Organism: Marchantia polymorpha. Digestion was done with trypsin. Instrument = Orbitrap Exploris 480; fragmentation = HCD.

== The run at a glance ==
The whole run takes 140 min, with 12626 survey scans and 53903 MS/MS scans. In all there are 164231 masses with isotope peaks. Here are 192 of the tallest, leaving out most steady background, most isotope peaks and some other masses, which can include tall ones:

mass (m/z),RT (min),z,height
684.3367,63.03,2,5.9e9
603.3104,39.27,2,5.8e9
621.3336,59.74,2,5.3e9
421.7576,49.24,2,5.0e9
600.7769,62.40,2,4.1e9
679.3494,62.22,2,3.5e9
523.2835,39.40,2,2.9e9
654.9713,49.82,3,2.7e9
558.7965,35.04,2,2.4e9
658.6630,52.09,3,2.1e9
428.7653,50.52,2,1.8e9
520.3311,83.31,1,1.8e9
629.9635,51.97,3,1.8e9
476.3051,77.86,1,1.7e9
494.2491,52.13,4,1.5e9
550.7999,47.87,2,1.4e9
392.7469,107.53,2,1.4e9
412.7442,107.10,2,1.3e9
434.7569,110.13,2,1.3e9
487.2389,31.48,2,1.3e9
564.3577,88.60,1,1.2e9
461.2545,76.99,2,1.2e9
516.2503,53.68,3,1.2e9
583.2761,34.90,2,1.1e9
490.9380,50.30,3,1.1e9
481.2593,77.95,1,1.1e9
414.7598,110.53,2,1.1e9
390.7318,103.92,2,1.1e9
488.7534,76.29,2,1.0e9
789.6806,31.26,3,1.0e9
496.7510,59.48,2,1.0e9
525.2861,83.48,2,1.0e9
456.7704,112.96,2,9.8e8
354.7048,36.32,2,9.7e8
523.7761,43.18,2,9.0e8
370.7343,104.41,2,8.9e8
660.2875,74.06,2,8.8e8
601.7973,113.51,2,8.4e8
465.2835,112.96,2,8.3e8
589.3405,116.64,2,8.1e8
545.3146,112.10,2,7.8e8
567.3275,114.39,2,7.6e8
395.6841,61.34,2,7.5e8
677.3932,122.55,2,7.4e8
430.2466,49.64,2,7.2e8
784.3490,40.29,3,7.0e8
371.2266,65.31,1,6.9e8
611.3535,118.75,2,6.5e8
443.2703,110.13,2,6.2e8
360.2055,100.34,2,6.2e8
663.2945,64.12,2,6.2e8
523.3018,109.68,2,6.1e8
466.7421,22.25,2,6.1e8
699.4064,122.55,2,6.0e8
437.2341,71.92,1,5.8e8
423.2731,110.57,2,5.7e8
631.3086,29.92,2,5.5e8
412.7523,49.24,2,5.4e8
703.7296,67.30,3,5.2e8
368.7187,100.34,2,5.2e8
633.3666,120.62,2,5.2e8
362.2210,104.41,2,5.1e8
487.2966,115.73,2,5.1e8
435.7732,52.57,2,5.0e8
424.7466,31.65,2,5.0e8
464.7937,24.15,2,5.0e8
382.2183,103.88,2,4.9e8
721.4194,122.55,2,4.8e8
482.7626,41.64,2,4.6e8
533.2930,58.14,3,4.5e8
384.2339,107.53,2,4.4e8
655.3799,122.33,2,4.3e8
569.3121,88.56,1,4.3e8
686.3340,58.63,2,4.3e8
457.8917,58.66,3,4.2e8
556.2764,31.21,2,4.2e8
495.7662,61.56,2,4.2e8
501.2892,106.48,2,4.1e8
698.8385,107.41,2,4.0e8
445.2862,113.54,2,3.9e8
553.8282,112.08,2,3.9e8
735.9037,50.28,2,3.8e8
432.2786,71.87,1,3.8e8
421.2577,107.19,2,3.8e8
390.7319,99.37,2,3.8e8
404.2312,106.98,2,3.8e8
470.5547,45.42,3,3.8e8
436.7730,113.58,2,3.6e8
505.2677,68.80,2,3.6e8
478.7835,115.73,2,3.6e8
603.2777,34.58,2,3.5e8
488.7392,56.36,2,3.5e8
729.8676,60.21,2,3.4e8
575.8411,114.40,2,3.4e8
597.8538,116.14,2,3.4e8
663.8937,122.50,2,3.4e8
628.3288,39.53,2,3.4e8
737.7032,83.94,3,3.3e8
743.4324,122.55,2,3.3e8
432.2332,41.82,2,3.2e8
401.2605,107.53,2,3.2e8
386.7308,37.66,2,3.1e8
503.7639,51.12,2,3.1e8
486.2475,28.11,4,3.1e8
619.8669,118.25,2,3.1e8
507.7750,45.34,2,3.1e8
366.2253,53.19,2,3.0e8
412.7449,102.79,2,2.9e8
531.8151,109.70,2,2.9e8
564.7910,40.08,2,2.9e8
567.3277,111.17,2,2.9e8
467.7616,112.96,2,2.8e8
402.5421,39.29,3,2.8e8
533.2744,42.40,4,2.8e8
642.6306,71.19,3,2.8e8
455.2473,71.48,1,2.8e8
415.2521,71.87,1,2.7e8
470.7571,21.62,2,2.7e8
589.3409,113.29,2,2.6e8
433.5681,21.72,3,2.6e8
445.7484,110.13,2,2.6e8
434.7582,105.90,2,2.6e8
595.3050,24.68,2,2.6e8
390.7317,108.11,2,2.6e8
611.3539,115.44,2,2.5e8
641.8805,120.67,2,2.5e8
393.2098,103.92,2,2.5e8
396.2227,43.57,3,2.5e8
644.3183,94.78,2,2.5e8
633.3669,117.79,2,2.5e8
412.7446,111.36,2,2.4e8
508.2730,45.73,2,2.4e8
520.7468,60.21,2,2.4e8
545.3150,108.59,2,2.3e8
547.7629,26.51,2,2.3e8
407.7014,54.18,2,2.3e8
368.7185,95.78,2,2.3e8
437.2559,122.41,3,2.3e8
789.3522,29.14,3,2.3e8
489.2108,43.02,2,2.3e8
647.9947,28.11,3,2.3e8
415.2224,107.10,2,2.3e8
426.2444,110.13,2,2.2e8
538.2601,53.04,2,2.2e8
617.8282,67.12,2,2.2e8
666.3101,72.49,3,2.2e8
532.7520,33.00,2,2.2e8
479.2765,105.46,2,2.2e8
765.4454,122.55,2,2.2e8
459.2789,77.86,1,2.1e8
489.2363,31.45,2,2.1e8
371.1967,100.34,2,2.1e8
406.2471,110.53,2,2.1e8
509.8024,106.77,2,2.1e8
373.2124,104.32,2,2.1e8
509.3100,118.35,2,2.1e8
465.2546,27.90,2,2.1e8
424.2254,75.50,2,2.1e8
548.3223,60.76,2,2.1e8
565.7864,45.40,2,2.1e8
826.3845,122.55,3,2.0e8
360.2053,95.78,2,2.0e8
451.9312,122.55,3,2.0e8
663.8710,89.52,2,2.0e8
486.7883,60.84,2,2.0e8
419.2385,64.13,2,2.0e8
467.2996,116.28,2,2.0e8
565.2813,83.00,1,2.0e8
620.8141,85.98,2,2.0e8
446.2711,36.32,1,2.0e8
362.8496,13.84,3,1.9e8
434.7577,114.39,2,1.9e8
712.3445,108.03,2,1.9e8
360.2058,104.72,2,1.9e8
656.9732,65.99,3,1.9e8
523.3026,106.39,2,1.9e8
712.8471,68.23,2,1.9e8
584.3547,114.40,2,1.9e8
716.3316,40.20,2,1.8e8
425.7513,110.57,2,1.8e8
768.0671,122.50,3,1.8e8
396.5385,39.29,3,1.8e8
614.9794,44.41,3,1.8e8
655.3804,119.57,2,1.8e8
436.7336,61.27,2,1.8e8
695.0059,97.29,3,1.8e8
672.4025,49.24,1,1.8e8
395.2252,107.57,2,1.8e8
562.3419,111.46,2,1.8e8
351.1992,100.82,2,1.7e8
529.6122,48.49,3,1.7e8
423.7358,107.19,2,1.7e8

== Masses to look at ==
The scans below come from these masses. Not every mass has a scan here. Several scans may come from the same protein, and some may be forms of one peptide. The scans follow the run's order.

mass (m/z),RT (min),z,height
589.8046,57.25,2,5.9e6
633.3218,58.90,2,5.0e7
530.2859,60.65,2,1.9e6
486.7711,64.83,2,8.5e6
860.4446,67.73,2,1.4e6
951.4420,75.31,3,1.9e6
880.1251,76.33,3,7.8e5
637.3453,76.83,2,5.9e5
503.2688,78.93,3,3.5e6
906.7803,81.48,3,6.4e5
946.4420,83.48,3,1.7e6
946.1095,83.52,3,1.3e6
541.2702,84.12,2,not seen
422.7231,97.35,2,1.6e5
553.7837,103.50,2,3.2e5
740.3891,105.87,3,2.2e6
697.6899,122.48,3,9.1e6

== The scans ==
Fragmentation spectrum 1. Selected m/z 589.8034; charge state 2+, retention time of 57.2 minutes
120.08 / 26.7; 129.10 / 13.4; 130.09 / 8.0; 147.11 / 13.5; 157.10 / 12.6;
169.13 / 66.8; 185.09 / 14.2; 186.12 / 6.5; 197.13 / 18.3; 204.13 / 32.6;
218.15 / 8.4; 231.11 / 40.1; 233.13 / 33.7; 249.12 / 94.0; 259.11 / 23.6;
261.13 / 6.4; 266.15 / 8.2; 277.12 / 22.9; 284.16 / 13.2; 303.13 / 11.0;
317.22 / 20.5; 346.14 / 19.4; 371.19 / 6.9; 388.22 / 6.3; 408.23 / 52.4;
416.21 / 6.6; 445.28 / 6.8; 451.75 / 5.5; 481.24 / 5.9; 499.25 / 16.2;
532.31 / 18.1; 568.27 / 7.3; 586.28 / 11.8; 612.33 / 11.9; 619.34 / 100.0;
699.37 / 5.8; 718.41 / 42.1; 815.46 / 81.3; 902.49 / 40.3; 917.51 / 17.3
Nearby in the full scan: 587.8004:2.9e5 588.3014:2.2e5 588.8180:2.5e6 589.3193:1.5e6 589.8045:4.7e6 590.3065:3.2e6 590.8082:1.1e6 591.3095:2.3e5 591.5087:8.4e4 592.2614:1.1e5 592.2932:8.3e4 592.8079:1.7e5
Candidate: EFSPVSSQIGK (confidence 0.99)
Interpreted peaks:
immonium F: 120.08
y1-H2O: 129.10
y1-NH3: 130.09
y1: 147.11
SP-CO internal: 157.10
PV-CO internal: 169.13
SP internal: 185.09
y2-H2O: 186.12
PV internal: 197.13
y2: 204.13
a2: 249.12
b2-H2O: 259.11
SPV-H2O internal: 266.15
b2: 277.12
SPV internal: 284.16
SSQ internal: 303.13
y3: 317.22
b3-H2O: 346.14
SPVS internal: 371.19
y8(2+): 408.23
SSQI internal: 416.21
y4: 445.28
y9(2+): 451.75
PVSSQ internal: 499.25
y5: 532.31
PVSSQI internal: 612.33
y6: 619.34
y7: 718.41
y8: 815.46
y9: 902.49

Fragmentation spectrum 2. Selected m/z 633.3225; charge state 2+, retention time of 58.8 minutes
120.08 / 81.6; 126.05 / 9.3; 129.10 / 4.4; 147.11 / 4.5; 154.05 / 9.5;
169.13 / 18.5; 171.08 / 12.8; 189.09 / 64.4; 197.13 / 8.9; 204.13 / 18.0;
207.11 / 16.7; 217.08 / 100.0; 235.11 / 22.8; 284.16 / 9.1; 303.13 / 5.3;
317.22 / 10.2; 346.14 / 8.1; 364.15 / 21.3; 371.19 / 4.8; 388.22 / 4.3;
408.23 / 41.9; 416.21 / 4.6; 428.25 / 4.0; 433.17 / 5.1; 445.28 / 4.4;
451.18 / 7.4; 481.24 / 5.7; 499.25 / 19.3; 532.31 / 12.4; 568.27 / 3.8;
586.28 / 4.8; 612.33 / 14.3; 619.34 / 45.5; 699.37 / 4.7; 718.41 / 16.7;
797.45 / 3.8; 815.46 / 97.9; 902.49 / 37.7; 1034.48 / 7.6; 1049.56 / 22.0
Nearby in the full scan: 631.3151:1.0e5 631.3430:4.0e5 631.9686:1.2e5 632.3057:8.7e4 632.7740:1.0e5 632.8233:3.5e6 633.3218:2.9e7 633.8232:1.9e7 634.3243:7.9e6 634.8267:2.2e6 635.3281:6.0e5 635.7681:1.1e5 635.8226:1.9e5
Compared with scan 1, the neutral mass is about 87.04 Da heavier. Shared peaks include that scan's y3, y4, y5, y6, y7, y8, y8(2+) and y9. Moved by the same mass: scan 1's b2 to 364.15 (b3 here).
Candidate: SEFSPVSSQIGK (confidence 0.99)
Interpreted peaks:
immonium F: 120.08
y1-H2O: 129.10
y1: 147.11
PV-CO internal: 169.13
a2: 189.09
PV internal: 197.13
y2: 204.13
FS-CO internal: 207.11
b2: 217.08
FS internal: 235.11
SPV internal: 284.16
SSQ internal: 303.13
y3: 317.22
b3-H2O: 346.14
b3: 364.15
SPVS internal: 371.19
y8(2+): 408.23
SSQI internal: 416.21
y4-NH3: 428.25
b4-H2O: 433.17
y4: 445.28
b4: 451.18
PVSSQ internal: 499.25
y5: 532.31
PVSSQI internal: 612.33
y6: 619.34
y7: 718.41
y8-H2O: 797.45
y8: 815.46
y9: 902.49
y10: 1049.56

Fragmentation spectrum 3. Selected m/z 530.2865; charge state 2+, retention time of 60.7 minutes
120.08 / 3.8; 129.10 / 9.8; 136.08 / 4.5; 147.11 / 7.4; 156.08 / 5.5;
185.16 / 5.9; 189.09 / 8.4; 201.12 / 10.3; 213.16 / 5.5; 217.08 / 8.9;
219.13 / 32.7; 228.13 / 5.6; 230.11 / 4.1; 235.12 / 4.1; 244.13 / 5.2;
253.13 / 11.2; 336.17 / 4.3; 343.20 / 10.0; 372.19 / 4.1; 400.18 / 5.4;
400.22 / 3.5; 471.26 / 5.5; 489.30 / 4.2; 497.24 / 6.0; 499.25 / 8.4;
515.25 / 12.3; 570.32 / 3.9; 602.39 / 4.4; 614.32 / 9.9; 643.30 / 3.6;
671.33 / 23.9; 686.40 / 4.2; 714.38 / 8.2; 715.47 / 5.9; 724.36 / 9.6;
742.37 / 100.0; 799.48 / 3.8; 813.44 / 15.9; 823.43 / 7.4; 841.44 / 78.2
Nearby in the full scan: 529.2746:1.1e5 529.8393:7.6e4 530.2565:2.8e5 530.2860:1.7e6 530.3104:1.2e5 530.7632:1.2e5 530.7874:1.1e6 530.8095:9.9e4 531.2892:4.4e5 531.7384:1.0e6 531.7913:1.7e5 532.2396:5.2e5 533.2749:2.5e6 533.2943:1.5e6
Candidate: KDVGDVGAVLS (confidence 0.99)
Interpreted peaks:
VL-CO internal: 185.16
y2-H2O: 201.12
VL internal: 213.16
y2: 219.13
VGA internal: 228.13
b2: 244.13
b7(2+): 336.17
b3: 343.20
b4: 400.22
b5-H2O: 497.24
b5: 515.25
b7: 671.33
a8: 714.38
b8-H2O: 724.36
b8: 742.37
a9: 813.44
b9-H2O: 823.43
b9: 841.44

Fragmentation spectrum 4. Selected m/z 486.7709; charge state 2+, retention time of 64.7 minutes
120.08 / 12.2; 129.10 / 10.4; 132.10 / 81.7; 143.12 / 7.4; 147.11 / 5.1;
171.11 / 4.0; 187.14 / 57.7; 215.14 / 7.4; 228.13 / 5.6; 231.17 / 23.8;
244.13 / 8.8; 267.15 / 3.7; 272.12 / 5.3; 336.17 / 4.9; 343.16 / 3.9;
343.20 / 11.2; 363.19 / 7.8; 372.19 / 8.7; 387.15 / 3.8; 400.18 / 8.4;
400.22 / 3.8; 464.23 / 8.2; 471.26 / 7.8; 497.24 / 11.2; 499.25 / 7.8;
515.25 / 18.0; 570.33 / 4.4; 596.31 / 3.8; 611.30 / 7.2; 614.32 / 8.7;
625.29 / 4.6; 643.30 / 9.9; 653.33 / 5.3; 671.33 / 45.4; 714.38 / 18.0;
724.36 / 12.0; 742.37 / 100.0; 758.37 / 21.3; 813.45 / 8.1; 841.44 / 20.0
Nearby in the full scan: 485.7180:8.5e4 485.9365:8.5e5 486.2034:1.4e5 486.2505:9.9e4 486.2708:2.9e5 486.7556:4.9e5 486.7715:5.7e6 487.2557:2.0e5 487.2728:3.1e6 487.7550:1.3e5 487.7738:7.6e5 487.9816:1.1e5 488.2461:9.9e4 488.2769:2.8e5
Compared with scan 3, the neutral mass is about 87.03 Da lighter. The peaks in common include that scan's b2, b3, b4, b5, b7, b7(2+), b8 and b9. Shifted by that mass: scan 3's y2 to 132.10 (y1 here).
Candidate: KDVGDVGAVL (confidence 0.99)
Interpreted peaks:
y1: 132.10
AV-CO internal: 143.12
AV internal: 171.11
VGA internal: 228.13
y2: 231.17
b2: 244.13
DVG internal: 272.12
b7(2+): 336.17
DVGA internal: 343.16
b3: 343.20
DVGD internal: 387.15
b4: 400.22
b5-H2O: 497.24
b5: 515.25
b7-H2O: 653.33
b7: 671.33
a8: 714.38
b8-H2O: 724.36
b8: 742.37
a9: 813.45
b9: 841.44

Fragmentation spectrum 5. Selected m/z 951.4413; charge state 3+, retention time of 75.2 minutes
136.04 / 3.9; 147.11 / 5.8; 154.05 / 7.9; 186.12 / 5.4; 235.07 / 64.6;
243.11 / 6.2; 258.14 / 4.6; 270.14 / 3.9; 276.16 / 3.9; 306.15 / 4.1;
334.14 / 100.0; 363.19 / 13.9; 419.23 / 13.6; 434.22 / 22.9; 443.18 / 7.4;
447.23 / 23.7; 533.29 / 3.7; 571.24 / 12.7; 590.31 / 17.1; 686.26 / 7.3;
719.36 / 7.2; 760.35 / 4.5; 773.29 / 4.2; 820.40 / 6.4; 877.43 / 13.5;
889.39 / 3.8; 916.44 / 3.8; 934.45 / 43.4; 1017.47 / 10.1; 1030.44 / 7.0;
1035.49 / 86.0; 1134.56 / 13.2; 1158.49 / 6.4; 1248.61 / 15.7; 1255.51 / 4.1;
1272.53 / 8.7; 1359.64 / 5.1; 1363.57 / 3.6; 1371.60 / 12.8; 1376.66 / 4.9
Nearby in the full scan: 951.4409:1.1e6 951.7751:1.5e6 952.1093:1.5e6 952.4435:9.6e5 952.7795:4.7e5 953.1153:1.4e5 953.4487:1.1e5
Candidate: SM[+15.9949]VLPSEEQN[+0.9840]SSGLQNVTGGTEGVASEK (confidence 0.75) or SM[+15.9949]VLPSEEQ[+0.9840]NSSGLQNVTGGTEGVASEK (confidence 0.15)
Interpreted peaks, taking the likeliest candidate:
y1: 147.11
b2: 235.07
QN internal: 243.11
y2-H2O: 258.14
b3-CH4SO: 270.14
y2: 276.16
a3: 306.15
b3: 334.14
y3: 363.19
a4: 419.23
y4: 434.22
PSEE internal: 443.18
b4: 447.23
y5: 533.29
PSEEQ internal: 571.24
y6: 590.31
y7: 719.36
b7: 760.35
y8: 820.40
y9: 877.43
b8: 889.39
y10-H2O: 916.44
y10: 934.45
y11: 1035.49
y12: 1134.56
y13: 1248.61
y14-NH3: 1359.64
b13: 1363.57
y14: 1376.66

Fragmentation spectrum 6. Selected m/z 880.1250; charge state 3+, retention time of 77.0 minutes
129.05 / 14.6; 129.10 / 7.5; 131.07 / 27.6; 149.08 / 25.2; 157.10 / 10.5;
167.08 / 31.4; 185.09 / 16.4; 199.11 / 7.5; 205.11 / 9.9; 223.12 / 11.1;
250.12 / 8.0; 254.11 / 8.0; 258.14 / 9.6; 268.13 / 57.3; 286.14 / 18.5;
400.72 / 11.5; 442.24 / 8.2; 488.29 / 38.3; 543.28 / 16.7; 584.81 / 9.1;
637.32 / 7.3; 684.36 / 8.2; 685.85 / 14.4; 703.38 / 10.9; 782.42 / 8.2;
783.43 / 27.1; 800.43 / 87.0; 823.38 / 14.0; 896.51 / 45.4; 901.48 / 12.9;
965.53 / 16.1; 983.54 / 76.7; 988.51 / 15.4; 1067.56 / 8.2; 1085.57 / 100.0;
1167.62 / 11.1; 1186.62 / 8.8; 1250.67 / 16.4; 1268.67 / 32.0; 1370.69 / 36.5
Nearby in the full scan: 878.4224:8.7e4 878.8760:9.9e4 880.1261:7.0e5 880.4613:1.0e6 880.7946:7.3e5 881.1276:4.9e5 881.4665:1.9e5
Candidate: KPVEETVLSPSTPSTPSTPGGTPLMK (confidence 0.99)
Interpreted peaks:
y1-H2O: 129.10
SP-CO internal: 157.10
SP-H2O internal: 167.08
SP internal: 185.09
TP internal: 199.11
PST-H2O internal: 268.13
PST internal: 286.14
y8(2+): 400.72
y9-H2O(2+): 442.24
y4: 488.29
y11(2+): 543.28
y12-H2O(2+): 584.81
y13(2+): 637.32
b6: 684.36
y14(2+): 685.85
y7: 703.38
y8-H2O: 782.42
b7: 783.43
y8: 800.43
b8: 896.51
y9: 901.48
b9-H2O: 965.53
b9: 983.54
y10: 988.51
y11-H2O: 1067.56
y11: 1085.57
b11: 1167.62
y12: 1186.62
b12-H2O: 1250.67
b12: 1268.67
y14: 1370.69

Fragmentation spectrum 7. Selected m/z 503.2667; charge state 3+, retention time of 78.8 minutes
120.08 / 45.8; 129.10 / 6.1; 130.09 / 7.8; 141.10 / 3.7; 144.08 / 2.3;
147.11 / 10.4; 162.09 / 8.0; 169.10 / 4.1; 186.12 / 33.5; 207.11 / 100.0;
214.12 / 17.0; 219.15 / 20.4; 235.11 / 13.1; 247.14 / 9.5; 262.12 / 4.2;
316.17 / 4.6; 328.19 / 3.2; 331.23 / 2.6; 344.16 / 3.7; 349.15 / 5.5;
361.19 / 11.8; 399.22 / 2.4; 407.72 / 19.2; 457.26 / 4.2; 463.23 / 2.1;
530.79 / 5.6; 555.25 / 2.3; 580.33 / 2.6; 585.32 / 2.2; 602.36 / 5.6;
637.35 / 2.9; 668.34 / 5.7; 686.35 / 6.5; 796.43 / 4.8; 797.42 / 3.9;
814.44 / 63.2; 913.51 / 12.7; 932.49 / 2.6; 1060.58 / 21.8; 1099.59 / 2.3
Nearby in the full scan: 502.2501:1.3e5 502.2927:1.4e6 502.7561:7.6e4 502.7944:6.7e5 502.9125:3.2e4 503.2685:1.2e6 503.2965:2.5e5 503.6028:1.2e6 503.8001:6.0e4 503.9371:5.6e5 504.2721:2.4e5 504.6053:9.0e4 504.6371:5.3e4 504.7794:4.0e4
Candidate: SFNVFVPDRDALK (confidence 0.99)
Interpreted peaks:
immonium F: 120.08
y1-H2O: 129.10
y1-NH3: 130.09
y1: 147.11
NV-CO internal: 186.12
a2: 207.11
NV internal: 214.12
VF-CO internal: 219.15
b2: 235.11
VF internal: 247.14
FN internal: 262.12
y3: 331.23
b3: 349.15
FNV internal: 361.19
y7(2+): 407.72
y8(2+): 457.26
y9(2+): 530.79
PDRDA internal: 555.25
y10(2+): 580.33
y5: 602.36
y11(2+): 637.35
PDRDAL internal: 668.34
y7-H2O: 796.43
y7-NH3: 797.42
y7: 814.44
y8: 913.51
y9: 1060.58

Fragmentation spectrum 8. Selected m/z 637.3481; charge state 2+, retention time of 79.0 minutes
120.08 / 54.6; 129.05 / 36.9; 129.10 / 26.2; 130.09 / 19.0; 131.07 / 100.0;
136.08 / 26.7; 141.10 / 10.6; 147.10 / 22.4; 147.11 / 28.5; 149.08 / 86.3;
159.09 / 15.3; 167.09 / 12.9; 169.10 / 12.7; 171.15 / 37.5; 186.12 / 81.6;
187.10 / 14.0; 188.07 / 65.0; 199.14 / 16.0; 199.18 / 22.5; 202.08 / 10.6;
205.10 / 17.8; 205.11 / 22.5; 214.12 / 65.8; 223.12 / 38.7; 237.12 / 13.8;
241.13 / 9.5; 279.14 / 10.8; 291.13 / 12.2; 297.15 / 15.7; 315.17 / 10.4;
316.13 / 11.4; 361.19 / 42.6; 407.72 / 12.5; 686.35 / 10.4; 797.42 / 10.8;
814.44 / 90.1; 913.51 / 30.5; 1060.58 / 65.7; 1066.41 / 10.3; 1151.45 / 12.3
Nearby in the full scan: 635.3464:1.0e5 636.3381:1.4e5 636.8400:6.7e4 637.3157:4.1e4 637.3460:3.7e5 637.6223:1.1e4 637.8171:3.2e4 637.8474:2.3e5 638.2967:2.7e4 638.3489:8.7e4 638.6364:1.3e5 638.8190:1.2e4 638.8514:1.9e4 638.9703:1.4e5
Relative to scan 7, this peptide measures about 234.10 Da lighter. The peaks in common include that scan's y1, y7, y7(2+), y8 and y9.
Candidate: NVFVPDRDALK (confidence 0.80) or something else (confidence 0.20)
Interpreted peaks:
immonium F: 120.08
y1-H2O: 129.10
y1-NH3: 130.09
y1: 147.11
a2: 186.12
b2: 214.12
b3: 361.19
y7(2+): 407.72
y7-NH3: 797.42
y7: 814.44
y8: 913.51
y9: 1060.58

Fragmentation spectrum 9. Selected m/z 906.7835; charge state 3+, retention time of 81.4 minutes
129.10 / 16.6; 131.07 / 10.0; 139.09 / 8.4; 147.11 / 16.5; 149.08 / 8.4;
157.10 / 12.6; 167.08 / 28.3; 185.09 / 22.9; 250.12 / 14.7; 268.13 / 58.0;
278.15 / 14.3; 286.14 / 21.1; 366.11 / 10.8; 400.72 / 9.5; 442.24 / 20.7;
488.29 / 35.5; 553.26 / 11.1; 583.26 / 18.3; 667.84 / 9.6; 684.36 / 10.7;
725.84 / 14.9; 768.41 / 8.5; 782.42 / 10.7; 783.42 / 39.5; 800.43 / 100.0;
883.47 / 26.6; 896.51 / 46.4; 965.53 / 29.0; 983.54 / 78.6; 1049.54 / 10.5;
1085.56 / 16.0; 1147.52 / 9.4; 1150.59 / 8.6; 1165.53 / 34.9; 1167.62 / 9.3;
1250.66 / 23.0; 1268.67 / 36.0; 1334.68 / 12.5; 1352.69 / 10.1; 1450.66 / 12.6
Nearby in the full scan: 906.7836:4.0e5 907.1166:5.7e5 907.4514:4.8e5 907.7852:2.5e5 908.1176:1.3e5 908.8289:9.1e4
Against scan 6, the neutral mass is about 79.98 Da heavier. Shared peaks include scan 6's b7, b8, b9, b11, b12, y4, y8 and y8(2+). Shifted by that mass, divided by the ion's charge: that scan's y11 to 1165.53, y11(2+) to 583.26, y14 to 1450.66, y14(2+) to 725.84.
Candidate: KPVEETVLSPSTPSTPST[+79.9663]PGGTPLMK (confidence 0.85) or something else (confidence 0.15)
Interpreted peaks:
y1-H2O: 129.10
y1: 147.11
SP-CO internal: 157.10
SP-H2O internal: 167.08
SP internal: 185.09
PST-H2O internal: 268.13
y2: 278.15
PST internal: 286.14
PST[+79.9663] internal: 366.11
y8(2+): 400.72
y9-H3PO4(2+): 442.24
y4: 488.29
y11(2+): 583.26
b6: 684.36
y14(2+): 725.84
y8-H2O: 782.42
b7: 783.42
y8: 800.43
y9-H3PO4: 883.47
b8: 896.51
b9-H2O: 965.53
b9: 983.54
y11-H2O: 1147.52
b11-NH3: 1150.59
y11: 1165.53
b11: 1167.62
b12-H2O: 1250.66
b12: 1268.67
y14-H3PO4: 1352.69
y14: 1450.66

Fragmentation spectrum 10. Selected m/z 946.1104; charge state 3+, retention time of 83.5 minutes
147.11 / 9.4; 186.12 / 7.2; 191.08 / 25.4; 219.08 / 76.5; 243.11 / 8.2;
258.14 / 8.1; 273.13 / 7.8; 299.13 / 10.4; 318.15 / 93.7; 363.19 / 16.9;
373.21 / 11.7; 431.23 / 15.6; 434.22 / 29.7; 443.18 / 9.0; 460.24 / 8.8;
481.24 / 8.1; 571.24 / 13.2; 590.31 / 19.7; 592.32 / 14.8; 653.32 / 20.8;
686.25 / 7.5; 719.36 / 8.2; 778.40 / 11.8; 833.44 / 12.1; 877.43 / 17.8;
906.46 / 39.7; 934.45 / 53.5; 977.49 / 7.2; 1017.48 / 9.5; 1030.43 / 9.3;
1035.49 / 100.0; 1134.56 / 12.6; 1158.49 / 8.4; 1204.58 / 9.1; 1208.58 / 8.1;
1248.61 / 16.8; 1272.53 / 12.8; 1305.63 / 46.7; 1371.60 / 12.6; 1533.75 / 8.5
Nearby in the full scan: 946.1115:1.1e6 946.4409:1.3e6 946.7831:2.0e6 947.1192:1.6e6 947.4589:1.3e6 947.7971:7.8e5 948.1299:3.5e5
Candidate: SMVLPSEEQN[+0.9840]SSGLQNVTGGTEGVASEK (confidence 0.50) or SMVLPSEEQNSSGLQNVTGGTEGVASEK picked at isotope +1 (confidence 0.15) or SMVLPSEEQ[+0.9840]NSSGLQNVTGGTEGVASEK (confidence 0.10) or something else (confidence 0.25)
Interpreted peaks, taking the likeliest candidate:
y1: 147.11
a2: 191.08
b2: 219.08
QN internal: 243.11
y2-H2O: 258.14
b3: 318.15
y3: 363.19
b4: 431.23
y4: 434.22
PSEE internal: 443.18
PSEEQ internal: 571.24
y6: 590.31
y7: 719.36
y9: 877.43
y10: 934.45
y11-H2O: 1017.48
y11: 1035.49
y12: 1134.56
y13: 1248.61
b12-H2O: 1272.53

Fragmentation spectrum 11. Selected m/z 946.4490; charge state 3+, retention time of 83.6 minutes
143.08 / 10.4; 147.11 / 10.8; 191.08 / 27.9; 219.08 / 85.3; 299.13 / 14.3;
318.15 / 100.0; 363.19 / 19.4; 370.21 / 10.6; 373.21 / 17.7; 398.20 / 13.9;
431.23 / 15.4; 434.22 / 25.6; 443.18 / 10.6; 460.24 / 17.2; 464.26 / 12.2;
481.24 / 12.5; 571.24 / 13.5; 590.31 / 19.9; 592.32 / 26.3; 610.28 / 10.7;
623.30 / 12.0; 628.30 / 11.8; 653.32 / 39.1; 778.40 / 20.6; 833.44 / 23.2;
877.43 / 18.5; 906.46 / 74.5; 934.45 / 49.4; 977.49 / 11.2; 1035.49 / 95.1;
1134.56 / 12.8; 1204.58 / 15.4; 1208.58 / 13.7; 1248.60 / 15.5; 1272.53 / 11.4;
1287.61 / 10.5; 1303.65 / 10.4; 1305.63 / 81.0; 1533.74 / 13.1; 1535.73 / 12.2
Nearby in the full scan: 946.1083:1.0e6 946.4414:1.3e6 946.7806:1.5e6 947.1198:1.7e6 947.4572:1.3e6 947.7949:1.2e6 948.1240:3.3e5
Candidate: SMVLPSEEQNSSGLQNVTGGTEGVASEK picked at isotope +2 (confidence 0.90)
Interpreted peaks:
y1: 147.11
a2: 191.08
b2: 219.08
b3: 318.15
y3: 363.19
b4: 431.23
y4: 434.22
PSEE internal: 443.18
PSEEQ internal: 571.24
y6: 590.31
y9: 877.43
y10: 934.45
y11: 1035.49
y12: 1134.56
y13: 1248.60
b12-NH3: 1272.53

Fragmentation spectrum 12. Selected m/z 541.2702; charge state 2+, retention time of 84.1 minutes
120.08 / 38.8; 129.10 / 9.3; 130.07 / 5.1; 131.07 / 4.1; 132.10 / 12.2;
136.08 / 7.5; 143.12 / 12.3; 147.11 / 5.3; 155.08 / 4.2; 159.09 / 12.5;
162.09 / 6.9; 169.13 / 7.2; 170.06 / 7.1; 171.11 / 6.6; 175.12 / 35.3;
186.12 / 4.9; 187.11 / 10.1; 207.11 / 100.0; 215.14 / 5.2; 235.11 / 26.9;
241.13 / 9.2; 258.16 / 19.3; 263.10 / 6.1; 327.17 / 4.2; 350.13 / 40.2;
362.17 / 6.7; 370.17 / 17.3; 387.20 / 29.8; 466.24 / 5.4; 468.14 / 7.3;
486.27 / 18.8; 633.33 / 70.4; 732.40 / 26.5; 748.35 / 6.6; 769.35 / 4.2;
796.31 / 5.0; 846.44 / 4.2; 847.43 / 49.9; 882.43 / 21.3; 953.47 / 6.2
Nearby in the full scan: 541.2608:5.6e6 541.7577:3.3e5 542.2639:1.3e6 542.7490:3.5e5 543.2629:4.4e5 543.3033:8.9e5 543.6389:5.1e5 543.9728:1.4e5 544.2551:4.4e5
Candidate: SFN[+0.9840]VFVPDR (confidence 0.99)
Interpreted peaks:
immonium F: 120.08
y1: 175.12
a2: 207.11
b2: 235.11
FN[+0.9840] internal: 263.10
b3: 350.13
FN[+0.9840]V internal: 362.17
y3-NH3: 370.17
y3: 387.20
y4: 486.27
y5: 633.33
y6: 732.40
y7: 847.43

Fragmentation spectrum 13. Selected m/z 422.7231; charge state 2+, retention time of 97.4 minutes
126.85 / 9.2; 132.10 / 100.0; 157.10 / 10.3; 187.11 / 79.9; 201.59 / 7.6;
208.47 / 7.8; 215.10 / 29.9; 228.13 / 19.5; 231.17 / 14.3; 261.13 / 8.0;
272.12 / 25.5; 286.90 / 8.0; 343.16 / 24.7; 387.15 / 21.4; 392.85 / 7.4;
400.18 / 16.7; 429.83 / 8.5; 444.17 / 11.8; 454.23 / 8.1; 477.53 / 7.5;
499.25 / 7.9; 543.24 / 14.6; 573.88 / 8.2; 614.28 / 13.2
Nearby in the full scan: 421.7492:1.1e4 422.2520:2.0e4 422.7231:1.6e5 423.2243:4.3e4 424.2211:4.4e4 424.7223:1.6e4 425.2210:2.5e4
Compared with scan 4, this peptide measures about 128.10 Da lighter. Recurring here: that scan's y1 and y2. Moved by the same mass: that scan's b3 to 215.10 (b2 here), b4 to 272.12 (b3 here), b5 to 387.15 (b4 here), b7 to 543.24 (b6 here), b8 to 614.28 (b7 here).
Candidate: DVGDVGAVL (confidence 0.99)
Interpreted peaks:
y1: 132.10
VG internal: 157.10
a2: 187.11
b2: 215.10
VGA internal: 228.13
y2: 231.17
b3: 272.12
DVGA internal: 343.16
b4: 387.15
b6: 543.24
b7: 614.28

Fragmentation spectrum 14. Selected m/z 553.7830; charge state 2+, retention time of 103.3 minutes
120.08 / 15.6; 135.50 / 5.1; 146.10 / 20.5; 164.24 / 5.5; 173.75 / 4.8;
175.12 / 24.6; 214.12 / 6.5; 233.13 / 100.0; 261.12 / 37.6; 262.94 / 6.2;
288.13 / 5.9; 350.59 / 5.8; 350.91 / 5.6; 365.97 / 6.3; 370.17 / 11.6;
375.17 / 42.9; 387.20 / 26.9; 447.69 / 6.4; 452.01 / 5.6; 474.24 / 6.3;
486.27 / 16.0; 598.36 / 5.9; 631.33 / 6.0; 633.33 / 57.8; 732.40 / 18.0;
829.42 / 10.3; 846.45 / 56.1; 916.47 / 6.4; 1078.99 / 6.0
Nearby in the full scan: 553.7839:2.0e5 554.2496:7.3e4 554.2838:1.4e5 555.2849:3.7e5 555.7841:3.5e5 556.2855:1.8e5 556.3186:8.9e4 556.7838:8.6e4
Relative to scan 12, this peptide measures about 25.03 Da heavier. Recurring here: that scan's y1, y3, y4, y5 and y6. Shifted by that mass: scan 12's b3 to 375.17.
Candidate: [+26.0157]-SFNVFVPDR (confidence 0.85) or something else (confidence 0.15)
Interpreted peaks:
immonium F: 120.08
y1: 175.12
NV internal: 214.12
a2: 233.13
b2: 261.12
y3-NH3: 370.17
b3: 375.17
y3: 387.20
b4: 474.24
y4: 486.27
y5: 633.33
y6: 732.40
y7-NH3: 829.42
y7: 846.45

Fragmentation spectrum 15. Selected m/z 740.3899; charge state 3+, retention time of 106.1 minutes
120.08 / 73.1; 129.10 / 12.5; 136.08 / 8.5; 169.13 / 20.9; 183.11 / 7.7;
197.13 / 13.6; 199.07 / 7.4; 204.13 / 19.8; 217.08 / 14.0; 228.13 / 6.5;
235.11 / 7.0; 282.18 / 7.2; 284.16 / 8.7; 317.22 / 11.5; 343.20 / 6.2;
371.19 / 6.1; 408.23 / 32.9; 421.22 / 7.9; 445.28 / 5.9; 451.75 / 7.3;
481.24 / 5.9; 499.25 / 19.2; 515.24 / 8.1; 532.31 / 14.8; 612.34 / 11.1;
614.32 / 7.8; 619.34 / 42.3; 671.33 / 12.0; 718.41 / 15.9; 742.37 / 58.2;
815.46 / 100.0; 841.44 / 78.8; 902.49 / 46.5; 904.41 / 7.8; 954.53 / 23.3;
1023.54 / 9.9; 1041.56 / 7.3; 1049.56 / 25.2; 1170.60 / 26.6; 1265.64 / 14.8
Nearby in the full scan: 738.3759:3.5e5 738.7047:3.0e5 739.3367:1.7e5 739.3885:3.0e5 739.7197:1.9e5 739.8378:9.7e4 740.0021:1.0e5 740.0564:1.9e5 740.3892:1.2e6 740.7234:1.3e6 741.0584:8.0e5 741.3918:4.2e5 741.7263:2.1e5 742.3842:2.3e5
Relative to scan 2, the neutral mass is about 953.52 Da heavier. The peaks in common include that scan's y4, y5, y6, y7, y8, y8(2+), y9 and y10. Moved by the same mass: that scan's b2 to 1170.60 (b12 here).
Candidate: KDVGDVGAVLSEFSPVSSQIGK (confidence 0.99)
Interpreted peaks:
immonium F: 120.08
y1-H2O: 129.10
PV-CO internal: 169.13
PV internal: 197.13
SE-H2O internal: 199.07
y2: 204.13
SE internal: 217.08
VGA internal: 228.13
FS internal: 235.11
SPV internal: 284.16
y3: 317.22
b3: 343.20
VGDV internal: 371.19
y8(2+): 408.23
b9(2+): 421.22
y4: 445.28
y9(2+): 451.75
PVSSQ internal: 499.25
b5: 515.24
y5: 532.31
PVSSQI internal: 612.34
y6: 619.34
b7: 671.33
y7: 718.41
b8: 742.37
y8: 815.46
b9: 841.44
y9: 902.49
b10: 954.53
b11-H2O: 1023.54
b11: 1041.56
y10: 1049.56
b12: 1170.60
y12: 1265.64

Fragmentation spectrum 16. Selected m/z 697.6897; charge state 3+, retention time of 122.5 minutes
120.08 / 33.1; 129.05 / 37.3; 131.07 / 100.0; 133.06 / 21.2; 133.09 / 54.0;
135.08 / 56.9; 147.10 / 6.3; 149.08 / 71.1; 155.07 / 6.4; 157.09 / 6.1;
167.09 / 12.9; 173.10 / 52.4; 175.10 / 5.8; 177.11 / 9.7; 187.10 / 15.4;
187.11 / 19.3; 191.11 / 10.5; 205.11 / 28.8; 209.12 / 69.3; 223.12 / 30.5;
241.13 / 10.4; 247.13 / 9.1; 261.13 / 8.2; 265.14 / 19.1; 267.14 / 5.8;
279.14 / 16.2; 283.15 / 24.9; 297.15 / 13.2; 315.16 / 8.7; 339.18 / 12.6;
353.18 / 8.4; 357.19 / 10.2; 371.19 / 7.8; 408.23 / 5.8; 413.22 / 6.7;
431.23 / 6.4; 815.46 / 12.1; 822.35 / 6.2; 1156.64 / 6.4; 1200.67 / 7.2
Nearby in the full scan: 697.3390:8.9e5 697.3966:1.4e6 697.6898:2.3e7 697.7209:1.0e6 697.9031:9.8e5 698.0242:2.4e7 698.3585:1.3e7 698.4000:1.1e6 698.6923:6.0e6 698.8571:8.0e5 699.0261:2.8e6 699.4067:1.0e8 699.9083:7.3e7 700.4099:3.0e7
Candidate: DVGDVGAVLSEFSPVSSQIGK (confidence 0.60) or something else (confidence 0.40)
Interpreted peaks:
immonium F: 120.08
a2: 187.11
y8(2+): 408.23
y8: 815.46

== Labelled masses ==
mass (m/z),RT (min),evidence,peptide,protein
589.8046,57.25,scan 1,EFSPVSSQIGK,Uncharacterized protein (A0A176VCA7)
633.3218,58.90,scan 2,SEFSPVSSQIGK,Uncharacterized protein (A0A176VCA7)
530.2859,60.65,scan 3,KDVGDVGAVLS,Uncharacterized protein (A0A176VCA7)
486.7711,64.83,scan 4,KDVGDVGAVL,Uncharacterized protein (A0A176VCA7)
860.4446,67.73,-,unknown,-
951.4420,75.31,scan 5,SM[+15.9949]VLPSEEQN[+0.9840]SSGLQNVTGGTEGVASEK (site uncertain),Uncharacterized protein (A0A176VCA7)
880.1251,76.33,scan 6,KPVEETVLSPSTPSTPSTPGGTPLMK,Uncharacterized protein (A0A176VCA7)
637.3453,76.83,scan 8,NVFVPDRDALK (uncertain),"Uncharacterized protein (A0A176VCA7), if the peptide is right"
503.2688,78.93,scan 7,SFNVFVPDRDALK,Uncharacterized protein (A0A176VCA7)
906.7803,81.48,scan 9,KPVEETVLSPSTPSTPST[+79.9663]PGGTPLMK,Uncharacterized protein (A0A176VCA7)
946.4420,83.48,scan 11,SMVLPSEEQNSSGLQNVTGGTEGVASEK picked at isotope +2,Uncharacterized protein (A0A176VCA7)
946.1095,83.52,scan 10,SMVLPSEEQN[+0.9840]SSGLQNVTGGTEGVASEK (uncertain),"Uncharacterized protein (A0A176VCA7), if the peptide is right"
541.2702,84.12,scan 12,SFN[+0.9840]VFVPDR,Uncharacterized protein (A0A176VCA7)
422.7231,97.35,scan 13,DVGDVGAVL,Uncharacterized protein (A0A176VCA7)
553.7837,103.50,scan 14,[+26.0157]-SFNVFVPDR,Uncharacterized protein (A0A176VCA7)
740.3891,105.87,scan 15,KDVGDVGAVLSEFSPVSSQIGK,Uncharacterized protein (A0A176VCA7)
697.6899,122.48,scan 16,DVGDVGAVLSEFSPVSSQIGK (uncertain),"Uncharacterized protein (A0A176VCA7), if the peptide is right"

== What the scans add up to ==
- Scans 1, 2, 3, 4, 5, 6, 7, 9, 11, 12, 13, 14 and 15: 10 peptides of Uncharacterized protein (AXG93_163s1270, A0A176VCA7). These scans cover residues 995-1016, 1034-1061 and 1072-1110 of its 1384 residues. Scans 8, 10 and 16 may belong here too.